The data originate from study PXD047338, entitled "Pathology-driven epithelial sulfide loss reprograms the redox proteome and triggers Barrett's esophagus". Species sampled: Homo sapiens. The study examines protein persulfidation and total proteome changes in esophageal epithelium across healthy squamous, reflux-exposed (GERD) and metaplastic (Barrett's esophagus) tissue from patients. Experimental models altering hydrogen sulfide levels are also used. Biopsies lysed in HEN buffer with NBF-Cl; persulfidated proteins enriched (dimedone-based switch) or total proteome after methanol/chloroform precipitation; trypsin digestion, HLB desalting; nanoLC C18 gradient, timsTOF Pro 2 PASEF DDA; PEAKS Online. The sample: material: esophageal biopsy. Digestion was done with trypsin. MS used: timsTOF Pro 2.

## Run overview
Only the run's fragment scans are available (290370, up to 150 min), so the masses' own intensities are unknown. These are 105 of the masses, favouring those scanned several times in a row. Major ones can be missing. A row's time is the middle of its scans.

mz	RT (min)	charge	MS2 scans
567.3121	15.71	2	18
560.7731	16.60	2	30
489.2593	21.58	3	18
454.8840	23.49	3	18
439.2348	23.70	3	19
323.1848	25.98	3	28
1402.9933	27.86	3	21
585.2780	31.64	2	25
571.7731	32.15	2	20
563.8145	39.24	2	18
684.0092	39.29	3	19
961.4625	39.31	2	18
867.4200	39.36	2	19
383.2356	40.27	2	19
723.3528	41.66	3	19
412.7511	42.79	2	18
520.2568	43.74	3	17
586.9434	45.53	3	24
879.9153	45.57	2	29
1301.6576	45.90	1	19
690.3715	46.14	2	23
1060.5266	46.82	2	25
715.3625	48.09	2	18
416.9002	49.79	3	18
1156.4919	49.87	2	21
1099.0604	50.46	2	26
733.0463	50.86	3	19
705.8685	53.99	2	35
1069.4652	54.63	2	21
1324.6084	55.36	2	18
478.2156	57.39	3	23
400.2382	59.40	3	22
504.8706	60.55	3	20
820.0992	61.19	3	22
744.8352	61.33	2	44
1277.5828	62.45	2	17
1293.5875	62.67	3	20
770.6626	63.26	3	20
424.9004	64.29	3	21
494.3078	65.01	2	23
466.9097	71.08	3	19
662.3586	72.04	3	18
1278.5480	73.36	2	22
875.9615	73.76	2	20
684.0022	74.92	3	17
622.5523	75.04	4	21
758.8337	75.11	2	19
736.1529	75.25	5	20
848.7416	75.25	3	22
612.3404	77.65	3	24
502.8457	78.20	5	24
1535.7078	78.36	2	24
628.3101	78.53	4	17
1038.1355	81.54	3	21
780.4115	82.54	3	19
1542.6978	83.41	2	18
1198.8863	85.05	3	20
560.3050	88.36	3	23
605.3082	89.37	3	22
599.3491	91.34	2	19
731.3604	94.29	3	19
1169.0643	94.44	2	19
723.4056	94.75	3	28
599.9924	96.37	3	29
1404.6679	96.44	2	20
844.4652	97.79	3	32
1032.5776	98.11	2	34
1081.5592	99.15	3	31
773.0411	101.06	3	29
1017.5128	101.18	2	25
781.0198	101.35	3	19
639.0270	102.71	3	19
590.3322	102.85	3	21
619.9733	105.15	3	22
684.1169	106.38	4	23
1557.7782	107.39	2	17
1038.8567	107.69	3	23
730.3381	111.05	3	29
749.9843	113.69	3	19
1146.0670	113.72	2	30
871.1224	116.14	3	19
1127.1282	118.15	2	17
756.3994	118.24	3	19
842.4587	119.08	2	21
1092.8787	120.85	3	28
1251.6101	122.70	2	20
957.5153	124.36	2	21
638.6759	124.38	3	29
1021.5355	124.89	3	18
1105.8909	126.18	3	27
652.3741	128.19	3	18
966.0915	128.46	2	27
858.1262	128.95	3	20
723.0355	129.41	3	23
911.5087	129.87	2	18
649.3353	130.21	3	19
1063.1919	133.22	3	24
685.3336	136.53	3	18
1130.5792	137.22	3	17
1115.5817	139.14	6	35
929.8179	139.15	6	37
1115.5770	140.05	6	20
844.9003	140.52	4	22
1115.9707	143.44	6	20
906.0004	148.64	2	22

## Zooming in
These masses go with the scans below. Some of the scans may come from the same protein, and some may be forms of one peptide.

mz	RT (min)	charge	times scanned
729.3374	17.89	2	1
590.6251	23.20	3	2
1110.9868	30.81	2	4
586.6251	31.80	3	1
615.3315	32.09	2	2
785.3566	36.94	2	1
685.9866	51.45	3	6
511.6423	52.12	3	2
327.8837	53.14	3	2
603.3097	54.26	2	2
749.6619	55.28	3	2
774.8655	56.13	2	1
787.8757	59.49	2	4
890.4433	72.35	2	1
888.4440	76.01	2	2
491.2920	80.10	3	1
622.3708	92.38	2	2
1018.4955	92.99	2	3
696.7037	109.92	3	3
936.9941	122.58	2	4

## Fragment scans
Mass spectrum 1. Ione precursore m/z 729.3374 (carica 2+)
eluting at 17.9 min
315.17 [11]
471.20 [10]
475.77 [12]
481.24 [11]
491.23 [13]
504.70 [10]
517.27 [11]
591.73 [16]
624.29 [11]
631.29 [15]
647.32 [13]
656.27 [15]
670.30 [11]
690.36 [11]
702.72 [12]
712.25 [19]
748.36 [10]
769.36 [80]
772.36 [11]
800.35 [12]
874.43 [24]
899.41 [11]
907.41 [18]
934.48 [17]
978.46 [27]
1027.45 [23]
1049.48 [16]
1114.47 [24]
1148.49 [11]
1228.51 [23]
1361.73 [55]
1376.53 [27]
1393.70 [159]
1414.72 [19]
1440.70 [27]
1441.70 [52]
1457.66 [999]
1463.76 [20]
Peak assignments:
* 769.36 = y7
* 1027.45 = y9
* 1114.47 = y10
* 1228.51 = y11
* 907.41 = b8
* 978.46 = b9
* 1049.48 = b10
* 670.30 = y12-NH3 2+
* 1457.66 = prec
Suggested sequence: TKNSEEFAAAM(ox)SR - 90%

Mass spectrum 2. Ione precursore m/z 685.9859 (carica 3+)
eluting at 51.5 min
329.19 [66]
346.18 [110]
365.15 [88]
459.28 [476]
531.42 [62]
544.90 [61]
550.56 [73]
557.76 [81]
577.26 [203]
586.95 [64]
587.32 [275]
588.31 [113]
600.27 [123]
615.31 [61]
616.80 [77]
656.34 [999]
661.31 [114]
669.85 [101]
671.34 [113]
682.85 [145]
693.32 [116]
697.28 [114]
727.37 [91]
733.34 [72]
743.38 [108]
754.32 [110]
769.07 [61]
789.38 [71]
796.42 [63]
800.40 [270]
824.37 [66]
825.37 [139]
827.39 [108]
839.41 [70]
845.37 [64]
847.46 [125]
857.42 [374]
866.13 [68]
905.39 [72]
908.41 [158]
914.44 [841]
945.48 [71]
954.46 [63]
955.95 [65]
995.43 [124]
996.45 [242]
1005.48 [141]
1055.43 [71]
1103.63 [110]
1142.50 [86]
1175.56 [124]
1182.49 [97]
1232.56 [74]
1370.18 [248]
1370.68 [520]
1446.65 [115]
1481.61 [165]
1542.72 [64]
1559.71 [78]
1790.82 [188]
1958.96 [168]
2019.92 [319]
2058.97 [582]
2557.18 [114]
Peak assignments: no assignments
Suggested sequence: no reliable match

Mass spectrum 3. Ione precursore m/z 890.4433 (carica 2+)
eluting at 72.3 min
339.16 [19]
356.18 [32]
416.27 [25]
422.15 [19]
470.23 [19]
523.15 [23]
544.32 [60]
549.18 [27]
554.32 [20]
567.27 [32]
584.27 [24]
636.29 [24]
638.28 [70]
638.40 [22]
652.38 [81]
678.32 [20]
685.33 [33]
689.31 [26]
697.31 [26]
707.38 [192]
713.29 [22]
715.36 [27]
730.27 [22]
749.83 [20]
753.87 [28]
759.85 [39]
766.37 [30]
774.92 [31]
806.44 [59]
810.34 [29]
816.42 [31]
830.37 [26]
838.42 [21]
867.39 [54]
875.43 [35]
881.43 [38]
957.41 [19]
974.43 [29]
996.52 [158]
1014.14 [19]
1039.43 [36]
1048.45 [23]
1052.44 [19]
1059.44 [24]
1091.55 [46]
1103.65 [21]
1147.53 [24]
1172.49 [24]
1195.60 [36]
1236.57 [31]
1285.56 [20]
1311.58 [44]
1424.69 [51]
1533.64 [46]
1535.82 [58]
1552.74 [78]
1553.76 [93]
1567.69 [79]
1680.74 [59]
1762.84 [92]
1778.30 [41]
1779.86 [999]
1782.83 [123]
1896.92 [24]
Peak assignments:
* 544.32 = y5
* 707.38 = y6
* 806.44 = y7
* 996.52 = y8
* 1424.69 = y12
* 1552.74 = y13
* 470.23 = b4
* 584.27 = b5
* 974.43 = b8
* 1236.57 = b10
* 339.16 = b3-NH3
* 638.28 = b6-NH3
* 957.41 = b8-NH3
* 881.43 = prec-H2O 2+
* 1779.86 = prec
* 1553.76 = y13 iso1
Suggested sequence: NLQNNAEW(kyn)VYQGAIR - 90%

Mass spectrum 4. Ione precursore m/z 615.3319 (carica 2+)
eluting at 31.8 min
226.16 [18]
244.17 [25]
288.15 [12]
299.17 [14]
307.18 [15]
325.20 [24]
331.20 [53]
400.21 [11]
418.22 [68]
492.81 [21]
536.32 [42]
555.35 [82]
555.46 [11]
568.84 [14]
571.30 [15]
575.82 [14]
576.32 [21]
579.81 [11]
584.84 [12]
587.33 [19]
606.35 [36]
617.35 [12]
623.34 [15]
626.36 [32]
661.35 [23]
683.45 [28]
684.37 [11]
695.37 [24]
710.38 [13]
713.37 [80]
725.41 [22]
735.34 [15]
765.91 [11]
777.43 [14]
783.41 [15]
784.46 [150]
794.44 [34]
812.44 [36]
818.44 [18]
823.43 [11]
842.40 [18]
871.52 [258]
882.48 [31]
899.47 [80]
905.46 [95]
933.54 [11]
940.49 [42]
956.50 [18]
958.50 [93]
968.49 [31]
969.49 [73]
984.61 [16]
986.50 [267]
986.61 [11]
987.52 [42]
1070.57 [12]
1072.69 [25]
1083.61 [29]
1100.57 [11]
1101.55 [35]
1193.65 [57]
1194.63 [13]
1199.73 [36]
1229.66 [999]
Peak assignments:
* 331.20 = y3
* 418.22 = y4
* 661.35 = y7
* 905.46 = y9
* 579.81 = y11 2+
* 325.20 = b3
* 713.37 = b7
* 812.44 = b8
* 899.47 = b9
* 986.50 = b10
* 226.16 = y2-H2O
* 400.21 = y4-H2O
* 571.30 = y11-NH3 2+
* 307.18 = b3-H2O
* 695.37 = b7-H2O
* 794.44 = b8-H2O
* 968.49 = b10-H2O
* 969.49 = b10-NH3
* 958.50 = a10
* 1229.66 = prec
Suggested sequence: APRPFGSVSSPK - 99%

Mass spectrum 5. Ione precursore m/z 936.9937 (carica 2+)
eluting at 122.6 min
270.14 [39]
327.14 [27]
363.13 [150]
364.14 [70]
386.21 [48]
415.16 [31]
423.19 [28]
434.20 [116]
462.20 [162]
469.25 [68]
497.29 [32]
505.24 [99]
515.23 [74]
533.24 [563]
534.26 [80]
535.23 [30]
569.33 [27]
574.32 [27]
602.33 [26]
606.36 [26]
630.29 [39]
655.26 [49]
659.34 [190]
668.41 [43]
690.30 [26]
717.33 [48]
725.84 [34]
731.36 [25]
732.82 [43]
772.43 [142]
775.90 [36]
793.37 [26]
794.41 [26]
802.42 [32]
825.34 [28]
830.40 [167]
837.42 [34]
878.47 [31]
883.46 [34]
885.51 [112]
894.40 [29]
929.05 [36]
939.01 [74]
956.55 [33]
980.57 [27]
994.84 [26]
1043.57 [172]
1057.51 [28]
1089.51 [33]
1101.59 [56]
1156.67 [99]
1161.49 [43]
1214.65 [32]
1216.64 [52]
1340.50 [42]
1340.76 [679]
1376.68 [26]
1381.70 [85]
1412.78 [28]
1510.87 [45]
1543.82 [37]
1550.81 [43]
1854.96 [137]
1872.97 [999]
Peak assignments:
* 602.33 = y6
* 659.34 = y7
* 772.43 = y8
* 885.51 = y9
* 956.55 = y10
* 1043.57 = y11
* 1156.67 = y12
* 1340.76 = y14
* 1510.87 = y16
* 363.13 = b3
* 462.20 = b4
* 533.24 = b5
* 630.29 = b6
* 717.33 = b7
* 830.40 = b8
* 1214.65 = b12
* 515.23 = b5-H2O
* 505.24 = a5
* 1872.97 = prec
* 386.21 = internal-SQVA
* 569.33 = internal-PSLSAL
Suggested sequence: M(ox)SQVAPSLSALIGEAVGAR - 99%

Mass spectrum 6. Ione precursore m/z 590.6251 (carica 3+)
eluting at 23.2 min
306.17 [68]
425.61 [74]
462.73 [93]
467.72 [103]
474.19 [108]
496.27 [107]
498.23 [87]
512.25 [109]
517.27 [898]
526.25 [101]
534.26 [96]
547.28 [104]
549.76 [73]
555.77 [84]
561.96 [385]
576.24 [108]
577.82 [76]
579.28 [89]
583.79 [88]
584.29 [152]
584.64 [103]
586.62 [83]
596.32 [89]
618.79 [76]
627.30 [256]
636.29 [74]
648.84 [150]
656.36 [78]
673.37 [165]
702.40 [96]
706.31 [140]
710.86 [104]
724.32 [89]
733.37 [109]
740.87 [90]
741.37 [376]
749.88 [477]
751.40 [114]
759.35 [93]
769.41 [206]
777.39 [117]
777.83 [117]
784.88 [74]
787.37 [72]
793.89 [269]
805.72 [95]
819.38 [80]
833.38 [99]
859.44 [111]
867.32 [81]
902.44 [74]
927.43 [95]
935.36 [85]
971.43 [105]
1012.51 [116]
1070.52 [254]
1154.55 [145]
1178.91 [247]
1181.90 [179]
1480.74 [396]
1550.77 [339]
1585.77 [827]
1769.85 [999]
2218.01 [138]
Peak assignments:
* 517.27 = y5
* 673.37 = y7
* 1012.51 = y10
* 648.84 = y12 2+
* 749.88 = y13 2+
* 1585.77 = y14
* 1154.55 = b10
* 627.30 = b11 2+
* 1480.74 = y13-H2O
* 740.87 = y13-H2O 2+
* 741.37 = y13-NH3 2+
* 784.88 = y14-NH3 2+
* 618.79 = b11-NH3 2+
* 496.27 = internal-QRPN
Suggested sequence: SPSW(ox)QRPNQGVPSTGR - 40%

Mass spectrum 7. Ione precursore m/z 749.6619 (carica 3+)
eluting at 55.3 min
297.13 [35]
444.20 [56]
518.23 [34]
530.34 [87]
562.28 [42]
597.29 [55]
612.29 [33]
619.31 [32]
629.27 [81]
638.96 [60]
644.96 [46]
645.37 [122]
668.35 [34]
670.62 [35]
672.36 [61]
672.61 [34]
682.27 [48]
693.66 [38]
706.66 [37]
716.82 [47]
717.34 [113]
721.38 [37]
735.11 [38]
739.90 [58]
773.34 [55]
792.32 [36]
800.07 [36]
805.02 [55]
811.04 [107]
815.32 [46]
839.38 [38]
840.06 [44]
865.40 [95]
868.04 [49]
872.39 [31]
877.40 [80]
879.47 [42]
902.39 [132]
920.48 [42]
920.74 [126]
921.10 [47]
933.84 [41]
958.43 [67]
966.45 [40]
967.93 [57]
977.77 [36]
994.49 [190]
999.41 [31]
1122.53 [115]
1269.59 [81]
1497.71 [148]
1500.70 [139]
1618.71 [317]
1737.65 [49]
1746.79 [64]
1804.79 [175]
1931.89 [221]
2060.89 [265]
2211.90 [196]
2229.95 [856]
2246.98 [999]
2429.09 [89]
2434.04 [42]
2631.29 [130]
Peak assignments:
* 530.34 = y4
* 645.37 = y5
* 879.47 = y7
* 994.49 = y8
* 1122.53 = y10
* 1269.59 = y11
* 716.82 = y12 2+
* 1618.71 = y14
* 1746.79 = y15
* 902.39 = y16 2+
* 1931.89 = y17
* 966.45 = y17 2+
* 2060.89 = y18
* 629.27 = b5
* 815.32 = b7
* 2246.98 = prec
Suggested sequence: WEQGQADYM(ox)GADSFDNIKR - 99%

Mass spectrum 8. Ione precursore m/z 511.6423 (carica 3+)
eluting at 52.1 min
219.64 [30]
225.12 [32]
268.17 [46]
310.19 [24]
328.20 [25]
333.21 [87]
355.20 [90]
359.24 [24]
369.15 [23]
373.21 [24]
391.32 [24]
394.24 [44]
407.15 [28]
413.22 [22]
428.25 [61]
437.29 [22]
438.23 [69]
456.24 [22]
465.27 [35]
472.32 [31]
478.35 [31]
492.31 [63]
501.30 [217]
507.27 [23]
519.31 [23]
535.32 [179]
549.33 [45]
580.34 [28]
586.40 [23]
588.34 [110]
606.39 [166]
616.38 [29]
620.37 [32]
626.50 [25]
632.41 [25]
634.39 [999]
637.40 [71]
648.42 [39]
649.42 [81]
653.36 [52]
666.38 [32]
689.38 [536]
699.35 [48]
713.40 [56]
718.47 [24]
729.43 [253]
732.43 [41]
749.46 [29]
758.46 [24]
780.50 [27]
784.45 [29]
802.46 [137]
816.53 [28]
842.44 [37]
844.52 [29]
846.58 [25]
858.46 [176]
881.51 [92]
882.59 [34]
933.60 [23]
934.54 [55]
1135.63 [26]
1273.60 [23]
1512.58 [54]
Peak assignments:
* 333.21 = y3
* 501.30 = y5
* 588.34 = y6
* 689.38 = y7
* 802.46 = y8
* 219.64 = b4 2+
* 535.32 = b5
* 634.39 = b6
* 844.52 = b8
* 784.45 = y8-H2O
* 881.51 = y9-H2O
* 616.38 = b6-H2O
* 606.39 = a6
* 816.53 = a8
* 355.20 = internal-SPAV
Suggested sequence: (pyro)-EVVKPVPITSPAVSK - 70%

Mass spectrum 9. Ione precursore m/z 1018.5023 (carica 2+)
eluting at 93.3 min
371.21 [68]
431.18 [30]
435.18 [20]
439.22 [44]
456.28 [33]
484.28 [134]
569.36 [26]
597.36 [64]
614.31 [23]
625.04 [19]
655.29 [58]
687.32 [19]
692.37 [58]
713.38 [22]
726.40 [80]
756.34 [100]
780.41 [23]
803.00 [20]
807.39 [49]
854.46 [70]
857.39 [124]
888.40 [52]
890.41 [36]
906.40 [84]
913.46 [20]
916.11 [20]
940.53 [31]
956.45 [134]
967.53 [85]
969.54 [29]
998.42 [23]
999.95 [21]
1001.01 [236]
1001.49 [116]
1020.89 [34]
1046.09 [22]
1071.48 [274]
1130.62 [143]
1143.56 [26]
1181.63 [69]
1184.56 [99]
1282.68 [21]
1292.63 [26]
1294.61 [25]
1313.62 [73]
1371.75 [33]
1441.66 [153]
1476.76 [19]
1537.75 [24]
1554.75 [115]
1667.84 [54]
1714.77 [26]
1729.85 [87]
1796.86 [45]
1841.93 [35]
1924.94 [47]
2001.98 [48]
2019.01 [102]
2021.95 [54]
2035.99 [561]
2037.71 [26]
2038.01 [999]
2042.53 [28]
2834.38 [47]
Peak assignments:
* 692.37 = y6
* 807.39 = y7
* 1130.62 = y10
* 1371.75 = y12
* 431.18 = b6
* 906.40 = b10
* 888.40 = b10-H2O
* 1441.66 = b15-NH3
* 2035.99 = prec
Suggested sequence: AGGSASAM(diox)LQPLLDNQVGFK - 40%

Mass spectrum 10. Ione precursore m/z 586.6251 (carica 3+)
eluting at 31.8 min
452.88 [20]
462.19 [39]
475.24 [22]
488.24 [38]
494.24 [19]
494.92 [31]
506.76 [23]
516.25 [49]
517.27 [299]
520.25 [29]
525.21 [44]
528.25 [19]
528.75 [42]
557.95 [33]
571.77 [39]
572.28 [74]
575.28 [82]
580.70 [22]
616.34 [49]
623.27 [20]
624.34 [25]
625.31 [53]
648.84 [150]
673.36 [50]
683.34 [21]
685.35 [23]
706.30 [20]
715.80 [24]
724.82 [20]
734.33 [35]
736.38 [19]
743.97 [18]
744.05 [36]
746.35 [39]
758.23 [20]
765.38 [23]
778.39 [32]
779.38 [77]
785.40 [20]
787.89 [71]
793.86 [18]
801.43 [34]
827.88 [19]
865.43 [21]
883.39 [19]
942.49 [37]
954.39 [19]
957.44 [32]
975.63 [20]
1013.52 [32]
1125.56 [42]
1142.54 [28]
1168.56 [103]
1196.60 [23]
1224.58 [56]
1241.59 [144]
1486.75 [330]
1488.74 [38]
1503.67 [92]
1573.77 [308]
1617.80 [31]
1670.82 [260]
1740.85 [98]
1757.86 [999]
Peak assignments:
* 517.27 = y5
* 616.34 = y6
* 673.36 = y7
* 801.43 = y8
* 506.76 = y10 2+
* 648.84 = y12 2+
* 1486.75 = y13
* 1573.77 = y14
* 1670.82 = y15
* 462.19 = b4
* 746.35 = b6
* 957.44 = b8
* 1142.54 = b10
* 571.77 = b10 2+
* 1241.59 = b11
* 778.39 = y14-H2O 2+
* 1224.58 = b11-NH3
* 1757.86 = prec
Suggested sequence: SPSW(kyn)QRPNQGVPSTGR - 75%

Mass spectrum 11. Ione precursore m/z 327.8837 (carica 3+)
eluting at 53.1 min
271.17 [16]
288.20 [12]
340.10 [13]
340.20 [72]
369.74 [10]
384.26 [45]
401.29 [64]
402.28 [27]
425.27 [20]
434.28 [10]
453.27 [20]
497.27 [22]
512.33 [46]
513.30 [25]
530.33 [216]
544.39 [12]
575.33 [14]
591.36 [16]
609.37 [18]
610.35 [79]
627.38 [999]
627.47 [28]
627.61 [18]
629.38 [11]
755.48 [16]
Peak assignments:
* 288.20 = y2
* 401.29 = y3
* 530.33 = y4
* 627.38 = y5
* 755.48 = y6
* 271.17 = y2-NH3
* 384.26 = y3-NH3
* 512.33 = y4-H2O
* 513.30 = y4-NH3
* 609.37 = y5-H2O
* 610.35 = y5-NH3
* 453.27 = internal-PELL
Suggested sequence: LLKPELLR - 99%

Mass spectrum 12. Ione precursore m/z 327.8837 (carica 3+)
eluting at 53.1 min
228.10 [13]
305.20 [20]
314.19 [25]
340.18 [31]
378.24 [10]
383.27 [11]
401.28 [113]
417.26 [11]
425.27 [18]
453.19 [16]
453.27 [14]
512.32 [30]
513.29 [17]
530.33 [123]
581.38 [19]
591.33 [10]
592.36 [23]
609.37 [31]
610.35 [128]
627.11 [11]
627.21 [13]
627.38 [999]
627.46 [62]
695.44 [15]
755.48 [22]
The same precursor as scan 11 and at about the same time. Recurring here: that scan's y3, y4, y5 and y6.
Peak assignments:
* 401.28 = y3
* 530.33 = y4
* 627.38 = y5
* 314.19 = y5 2+
* 755.48 = y6
* 378.24 = y6 2+
* 581.38 = b5
* 383.27 = y3-H2O
* 512.32 = y4-H2O
* 609.37 = y5-H2O
* 610.35 = y5-NH3
* 305.20 = y5-H2O 2+
* 340.18 = internal-PEL
* 453.27 = internal-PELL
Suggested sequence: LLKPELLR - 98%

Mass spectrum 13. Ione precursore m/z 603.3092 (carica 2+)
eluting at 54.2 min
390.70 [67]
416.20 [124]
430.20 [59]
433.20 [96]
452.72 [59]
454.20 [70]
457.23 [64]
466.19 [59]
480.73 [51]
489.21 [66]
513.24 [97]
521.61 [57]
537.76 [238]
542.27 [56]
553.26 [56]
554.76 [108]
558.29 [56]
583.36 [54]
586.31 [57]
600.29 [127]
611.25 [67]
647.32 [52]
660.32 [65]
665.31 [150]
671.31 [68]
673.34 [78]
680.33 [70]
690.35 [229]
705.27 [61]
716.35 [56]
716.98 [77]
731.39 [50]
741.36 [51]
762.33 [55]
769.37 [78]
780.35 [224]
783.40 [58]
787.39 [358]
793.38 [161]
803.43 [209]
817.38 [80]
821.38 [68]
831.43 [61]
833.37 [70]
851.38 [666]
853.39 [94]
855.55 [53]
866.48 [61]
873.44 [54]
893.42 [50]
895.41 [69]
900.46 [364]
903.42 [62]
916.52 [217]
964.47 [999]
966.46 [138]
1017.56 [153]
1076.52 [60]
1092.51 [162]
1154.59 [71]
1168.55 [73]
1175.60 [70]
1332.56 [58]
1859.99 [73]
Peak assignments:
* 665.31 = y5
* 780.35 = y6
* 851.38 = y7
* 964.47 = y8
* 1092.51 = y9
* 647.32 = y5-H2O
* 716.35 = y6-CH4SO
* 762.33 = y6-H2O
* 833.37 = y7-H2O
* 900.46 = y8-CH4SO
* 537.76 = y9-H2O 2+
* 783.40 = b7-H2O
Suggested sequence: IQIADLM(ox)EEK - 99%

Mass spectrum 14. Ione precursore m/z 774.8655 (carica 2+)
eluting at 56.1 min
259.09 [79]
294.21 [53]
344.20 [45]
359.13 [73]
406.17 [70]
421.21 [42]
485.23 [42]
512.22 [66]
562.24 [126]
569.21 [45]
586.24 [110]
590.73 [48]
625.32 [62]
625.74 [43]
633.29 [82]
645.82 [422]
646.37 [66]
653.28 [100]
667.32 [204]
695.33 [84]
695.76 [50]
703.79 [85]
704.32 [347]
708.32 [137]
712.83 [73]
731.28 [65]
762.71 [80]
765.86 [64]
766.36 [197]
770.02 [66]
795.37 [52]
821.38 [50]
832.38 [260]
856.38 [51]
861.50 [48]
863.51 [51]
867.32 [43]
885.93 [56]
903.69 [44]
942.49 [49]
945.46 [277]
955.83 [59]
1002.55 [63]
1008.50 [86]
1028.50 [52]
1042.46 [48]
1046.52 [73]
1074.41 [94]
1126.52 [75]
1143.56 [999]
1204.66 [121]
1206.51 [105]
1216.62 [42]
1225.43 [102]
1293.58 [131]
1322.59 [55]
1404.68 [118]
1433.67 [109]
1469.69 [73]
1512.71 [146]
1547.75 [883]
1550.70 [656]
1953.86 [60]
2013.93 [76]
Peak assignments:
* 562.24 = y5
* 633.29 = y6
* 704.32 = y7
* 832.38 = y8
* 945.46 = y9
* 1046.52 = y10
* 1143.56 = y11
* 645.82 = y12 2+
* 259.09 = b2
* 406.17 = b3
* 1028.50 = y10-H2O
* 1126.52 = y11-NH3
* 586.24 = b5-H2O
* 765.86 = prec-H2O 2+
* 766.36 = prec-NH3 2+
Suggested sequence: EEFPTLQAAGDQDK - 99%

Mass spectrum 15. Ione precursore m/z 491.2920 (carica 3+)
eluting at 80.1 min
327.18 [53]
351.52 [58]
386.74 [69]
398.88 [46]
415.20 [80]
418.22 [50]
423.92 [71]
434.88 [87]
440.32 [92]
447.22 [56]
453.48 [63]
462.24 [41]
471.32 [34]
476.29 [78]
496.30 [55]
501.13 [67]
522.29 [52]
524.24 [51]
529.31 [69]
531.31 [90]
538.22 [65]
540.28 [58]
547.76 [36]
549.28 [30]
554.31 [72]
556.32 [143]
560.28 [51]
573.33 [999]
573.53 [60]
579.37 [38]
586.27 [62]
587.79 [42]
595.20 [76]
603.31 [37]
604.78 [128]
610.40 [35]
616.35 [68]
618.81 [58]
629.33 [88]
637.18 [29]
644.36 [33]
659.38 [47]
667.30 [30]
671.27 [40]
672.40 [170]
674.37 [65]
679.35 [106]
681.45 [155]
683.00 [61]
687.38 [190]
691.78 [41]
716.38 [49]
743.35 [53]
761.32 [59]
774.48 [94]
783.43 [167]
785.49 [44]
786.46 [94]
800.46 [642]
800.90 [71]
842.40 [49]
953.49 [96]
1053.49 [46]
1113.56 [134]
Peak assignments:
* 476.29 = y4
* 672.40 = y6
* 785.49 = y7
* 573.33 = b5
* 687.38 = b6
* 800.46 = b7
* 556.32 = b5-NH3
* 783.43 = b7-NH3
* 659.38 = a6
Suggested sequence: IKPSFNIVPLTSR - 90%

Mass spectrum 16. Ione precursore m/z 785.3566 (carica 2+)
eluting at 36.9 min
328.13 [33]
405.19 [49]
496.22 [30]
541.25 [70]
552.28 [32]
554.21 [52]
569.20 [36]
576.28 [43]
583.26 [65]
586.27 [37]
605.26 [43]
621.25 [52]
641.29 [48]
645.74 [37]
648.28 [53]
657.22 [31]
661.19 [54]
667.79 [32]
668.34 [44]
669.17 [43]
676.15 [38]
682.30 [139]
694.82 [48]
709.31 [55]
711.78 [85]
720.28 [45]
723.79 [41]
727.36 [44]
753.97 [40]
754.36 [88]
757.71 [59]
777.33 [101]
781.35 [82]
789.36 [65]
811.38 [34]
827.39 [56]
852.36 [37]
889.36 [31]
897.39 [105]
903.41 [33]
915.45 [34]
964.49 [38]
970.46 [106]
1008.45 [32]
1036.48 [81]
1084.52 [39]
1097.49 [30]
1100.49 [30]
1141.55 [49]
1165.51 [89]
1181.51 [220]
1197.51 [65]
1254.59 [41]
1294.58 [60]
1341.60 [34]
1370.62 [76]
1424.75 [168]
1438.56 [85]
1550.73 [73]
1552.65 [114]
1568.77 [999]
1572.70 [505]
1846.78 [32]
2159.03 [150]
Peak assignments:
* 405.19 = y4
* 605.26 = y6
* 789.36 = y8
* 552.28 = b4
* 781.35 = b6
* 1036.48 = b9
* 1165.51 = b10
* 583.26 = b10 2+
* 682.30 = b12-H2O 2+
Suggested sequence: IYM(ox)KNDPSAESEGL - 90%

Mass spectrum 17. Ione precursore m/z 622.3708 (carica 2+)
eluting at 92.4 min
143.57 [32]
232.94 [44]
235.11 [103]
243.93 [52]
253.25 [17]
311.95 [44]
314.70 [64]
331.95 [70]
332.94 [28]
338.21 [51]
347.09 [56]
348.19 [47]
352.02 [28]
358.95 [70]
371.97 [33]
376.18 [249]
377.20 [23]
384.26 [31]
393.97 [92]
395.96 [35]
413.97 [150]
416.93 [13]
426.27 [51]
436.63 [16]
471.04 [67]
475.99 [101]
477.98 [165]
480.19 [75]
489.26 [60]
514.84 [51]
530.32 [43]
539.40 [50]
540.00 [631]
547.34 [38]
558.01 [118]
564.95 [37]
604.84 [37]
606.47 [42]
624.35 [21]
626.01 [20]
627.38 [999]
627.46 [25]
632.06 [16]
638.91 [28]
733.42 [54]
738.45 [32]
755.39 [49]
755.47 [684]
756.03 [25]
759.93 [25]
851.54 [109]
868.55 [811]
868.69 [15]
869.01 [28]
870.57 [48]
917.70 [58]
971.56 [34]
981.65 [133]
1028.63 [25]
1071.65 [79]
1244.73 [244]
Relative to scan 11, this peptide measures about 262.10 Da heavier. Shared peaks include scan 11's y4, y5 and y6.
Peak assignments:
* 530.32 = y4
* 627.38 = y5
* 755.47 = y6
* 868.55 = y7
* 981.65 = y8
* 376.18 = b3
* 489.26 = b4
* 384.26 = y3-NH3
* 738.45 = y6-NH3
* 851.54 = y7-NH3
* 426.27 = y7-NH3 2+
* 235.11 = a2
* 348.19 = a3
Suggested sequence: DFLLKPELLR - 99%

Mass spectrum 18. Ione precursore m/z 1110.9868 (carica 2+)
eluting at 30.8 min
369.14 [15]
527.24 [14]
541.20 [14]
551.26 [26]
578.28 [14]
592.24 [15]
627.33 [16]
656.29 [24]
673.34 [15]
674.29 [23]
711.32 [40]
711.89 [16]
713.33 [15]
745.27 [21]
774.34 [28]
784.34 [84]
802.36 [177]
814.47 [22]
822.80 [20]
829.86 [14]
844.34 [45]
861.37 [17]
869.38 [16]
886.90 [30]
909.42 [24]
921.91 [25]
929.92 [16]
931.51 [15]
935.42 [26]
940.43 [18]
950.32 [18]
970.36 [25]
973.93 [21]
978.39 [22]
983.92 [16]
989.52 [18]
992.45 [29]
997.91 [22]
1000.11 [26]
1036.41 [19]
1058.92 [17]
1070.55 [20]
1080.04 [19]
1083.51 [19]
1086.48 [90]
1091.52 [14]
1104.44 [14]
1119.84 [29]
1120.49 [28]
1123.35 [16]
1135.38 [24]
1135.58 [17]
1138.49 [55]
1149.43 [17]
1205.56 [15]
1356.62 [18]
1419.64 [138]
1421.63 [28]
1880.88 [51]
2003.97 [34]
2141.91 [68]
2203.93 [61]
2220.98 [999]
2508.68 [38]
Peak assignments:
* 551.26 = y5
* 1138.49 = y12
* 1419.64 = y15
* 774.34 = y16 2+
* 674.29 = b6
* 802.36 = b7
* 1083.51 = b10
* 1120.49 = y12-H2O
* 656.29 = b6-H2O
* 784.34 = b7-H2O
* 2220.98 = prec
Suggested sequence: VSEEQTQPPSPAGAGM(ox)STAM(ox)GR - 35%

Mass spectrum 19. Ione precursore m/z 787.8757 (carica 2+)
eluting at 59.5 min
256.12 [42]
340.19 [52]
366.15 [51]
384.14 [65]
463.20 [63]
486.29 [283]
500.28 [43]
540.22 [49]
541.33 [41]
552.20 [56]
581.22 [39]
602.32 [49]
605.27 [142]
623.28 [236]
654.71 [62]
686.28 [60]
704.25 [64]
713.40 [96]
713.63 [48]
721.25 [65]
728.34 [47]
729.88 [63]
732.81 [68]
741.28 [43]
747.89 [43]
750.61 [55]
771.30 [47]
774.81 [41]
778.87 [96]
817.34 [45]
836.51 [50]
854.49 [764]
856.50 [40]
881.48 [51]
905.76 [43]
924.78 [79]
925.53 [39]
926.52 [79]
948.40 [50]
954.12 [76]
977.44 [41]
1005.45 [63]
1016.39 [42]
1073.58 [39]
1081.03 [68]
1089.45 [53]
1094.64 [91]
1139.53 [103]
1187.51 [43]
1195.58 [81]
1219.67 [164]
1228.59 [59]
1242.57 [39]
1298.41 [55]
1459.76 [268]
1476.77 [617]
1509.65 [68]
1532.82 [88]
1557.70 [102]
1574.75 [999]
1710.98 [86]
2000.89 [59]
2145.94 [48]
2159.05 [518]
Peak assignments:
* 486.29 = y4
* 854.49 = y8
* 925.53 = y9
* 721.25 = b8
* 1089.45 = b12
* 1219.67 = y13-H3PO4
* 384.14 = b5-H3PO4
* 623.28 = b8-H3PO4
* 778.87 = prec-H2O 2+
Suggested sequence: EGAGS(ph)PAAPGTLPLEK - 80%

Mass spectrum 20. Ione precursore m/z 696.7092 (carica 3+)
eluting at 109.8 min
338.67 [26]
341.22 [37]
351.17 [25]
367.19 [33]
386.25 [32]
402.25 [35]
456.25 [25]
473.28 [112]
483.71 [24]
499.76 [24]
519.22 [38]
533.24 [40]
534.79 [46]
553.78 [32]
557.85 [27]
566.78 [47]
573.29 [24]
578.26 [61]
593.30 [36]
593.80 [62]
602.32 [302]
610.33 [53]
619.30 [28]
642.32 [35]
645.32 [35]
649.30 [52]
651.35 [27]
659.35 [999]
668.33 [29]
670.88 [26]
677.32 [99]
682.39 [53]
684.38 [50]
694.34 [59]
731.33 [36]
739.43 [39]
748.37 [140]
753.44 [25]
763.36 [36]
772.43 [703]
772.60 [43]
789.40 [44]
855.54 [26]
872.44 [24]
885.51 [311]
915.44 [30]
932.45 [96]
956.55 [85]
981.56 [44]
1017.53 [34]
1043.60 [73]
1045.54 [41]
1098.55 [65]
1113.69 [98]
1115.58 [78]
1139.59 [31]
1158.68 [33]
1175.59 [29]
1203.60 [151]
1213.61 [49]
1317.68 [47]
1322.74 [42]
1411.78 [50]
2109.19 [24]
Against scan 5, the neutral mass is about 215.13 Da heavier. Recurring here: scan 5's y6, y7, y8, y9, y10 and y11. Moved by the same mass: scan 5's b3 to 578.26 (b5 here), b5 to 748.37 (b7 here), b7 to 932.45 (b9 here), b8 to 1045.54 (b10 here).
Peak assignments:
* 402.25 = y4
* 473.28 = y5
* 602.32 = y6
* 659.35 = y7
* 772.43 = y8
* 885.51 = y9
* 956.55 = y10
* 1043.60 = y11
* 670.88 = y14 2+
* 1411.78 = y15
* 578.26 = b5
* 677.32 = b6
* 748.37 = b7
* 932.45 = b9
* 1045.54 = b10
* 566.78 = b11 2+
* 1203.60 = b12
* 456.25 = y5-NH3
* 642.32 = y7-NH3
* 1322.74 = y14-H2O
* 731.33 = b7-NH3
* 593.30 = b12-H2O 2+
* 593.80 = b12-NH3 2+
* 1017.53 = a10
Suggested sequence: SKM(ox)SQVAPSLSALIGEAVGAR - 99%

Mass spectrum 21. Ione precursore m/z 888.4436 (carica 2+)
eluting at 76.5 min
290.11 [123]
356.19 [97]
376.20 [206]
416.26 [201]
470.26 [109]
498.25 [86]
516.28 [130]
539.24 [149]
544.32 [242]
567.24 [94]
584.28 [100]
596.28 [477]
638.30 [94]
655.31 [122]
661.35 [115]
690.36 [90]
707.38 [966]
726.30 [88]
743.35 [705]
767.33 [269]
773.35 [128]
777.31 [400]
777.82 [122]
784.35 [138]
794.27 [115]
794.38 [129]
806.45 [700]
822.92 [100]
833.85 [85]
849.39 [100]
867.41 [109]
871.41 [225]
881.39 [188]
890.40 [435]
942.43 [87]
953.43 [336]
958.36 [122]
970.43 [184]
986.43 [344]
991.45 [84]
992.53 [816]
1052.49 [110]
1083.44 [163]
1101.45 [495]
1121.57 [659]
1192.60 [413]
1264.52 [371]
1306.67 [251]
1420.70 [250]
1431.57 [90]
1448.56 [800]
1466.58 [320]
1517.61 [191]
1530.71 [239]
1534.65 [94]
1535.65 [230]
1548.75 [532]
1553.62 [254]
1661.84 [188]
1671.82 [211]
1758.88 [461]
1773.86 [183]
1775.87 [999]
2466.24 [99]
Relative to scan 3, the neutral mass is about 4.00 Da lighter. Shared peaks include scan 3's b5, y5, y6 and y7. Shifted by that mass: scan 3's b8 to 970.43, y8 to 992.53, y12 to 1420.70, y13 to 1548.75.
Peak assignments:
* 416.26 = y4
* 544.32 = y5
* 707.38 = y6
* 806.45 = y7
* 992.53 = y8
* 1121.57 = y9
* 1192.60 = y10
* 1306.67 = y11
* 1420.70 = y12
* 1548.75 = y13
* 1661.84 = y14
* 356.19 = b3
* 584.28 = b5
* 655.31 = b6
* 784.35 = b7
* 970.43 = b8
* 690.36 = y6-NH3
* 1530.71 = y13-H2O
* 822.92 = y14-NH3 2+
* 638.30 = b6-NH3
* 767.33 = b7-NH3
* 1052.49 = b9-NH3
* 942.43 = a8
* 1775.87 = prec
Suggested sequence: NLQNNAEWVYQGAIR - 99%

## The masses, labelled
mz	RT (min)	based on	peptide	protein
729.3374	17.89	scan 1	TKNSEEFAAAM(ox)SR	APOB
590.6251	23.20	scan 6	SPSW(ox)QRPNQGVPSTGR (only a guess)	PDLIM5, if the peptide is right
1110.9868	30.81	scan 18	VSEEQTQPPSPAGAGM(ox)STAM(ox)GR (only a guess)	IFI16, if the peptide is right
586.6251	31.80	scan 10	SPSW(kyn)QRPNQGVPSTGR (uncertain)	PDLIM5, if the peptide is right
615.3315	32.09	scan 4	APRPFGSVSSPK	PDLIM5
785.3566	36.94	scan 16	IYM(ox)KNDPSAESEGL	MMAB
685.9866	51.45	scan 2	unlabelled	-
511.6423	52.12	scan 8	(pyro)-EVVKPVPITSPAVSK (uncertain)	PDLIM5, if the peptide is right
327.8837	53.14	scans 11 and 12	LLKPELLR	DDX39B (or a close relative)
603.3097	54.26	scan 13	IQIADLM(ox)EEK	IFI16 (or a close relative)
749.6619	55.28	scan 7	WEQGQADYM(ox)GADSFDNIKR	GYG1
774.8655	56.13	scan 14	EEFPTLQAAGDQDK	PRRC2A
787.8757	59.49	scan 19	EGAGS(ph)PAAPGTLPLEK (uncertain)	SOX15, if the peptide is right
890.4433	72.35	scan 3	NLQNNAEW(kyn)VYQGAIR	APOB
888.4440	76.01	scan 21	NLQNNAEWVYQGAIR	APOB
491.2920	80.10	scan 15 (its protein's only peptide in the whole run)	IKPSFNIVPLTSR	IL13RA1 (rests on one peptide)
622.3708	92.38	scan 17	DFLLKPELLR	DDX39B (or a close relative)
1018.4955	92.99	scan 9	AGGSASAM(diox)LQPLLDNQVGFK (only a guess)	PSMB1, if the peptide is right
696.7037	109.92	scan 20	SKM(ox)SQVAPSLSALIGEAVGAR	NOP56
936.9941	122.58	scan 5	M(ox)SQVAPSLSALIGEAVGAR	NOP56

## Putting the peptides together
- Scans 1, 3 and 21: 2 peptides of Apolipoprotein B-100 (APOB, P04114). These scans cover residues 116-128 and 4107-4121 of its 4563 residues.
- Scans 5 and 20: 2 peptides of Nucleolar protein 56 (NOP56, O00567). These scans cover residues 287-307 of its 594 residues.
- Scans 11, 12 and 17: 2 peptides of Spliceosome RNA helicase DDX39B (DDX39B, Q13838). These scans cover residues 49-58 of its 428 residues. Each could also come from a close relative.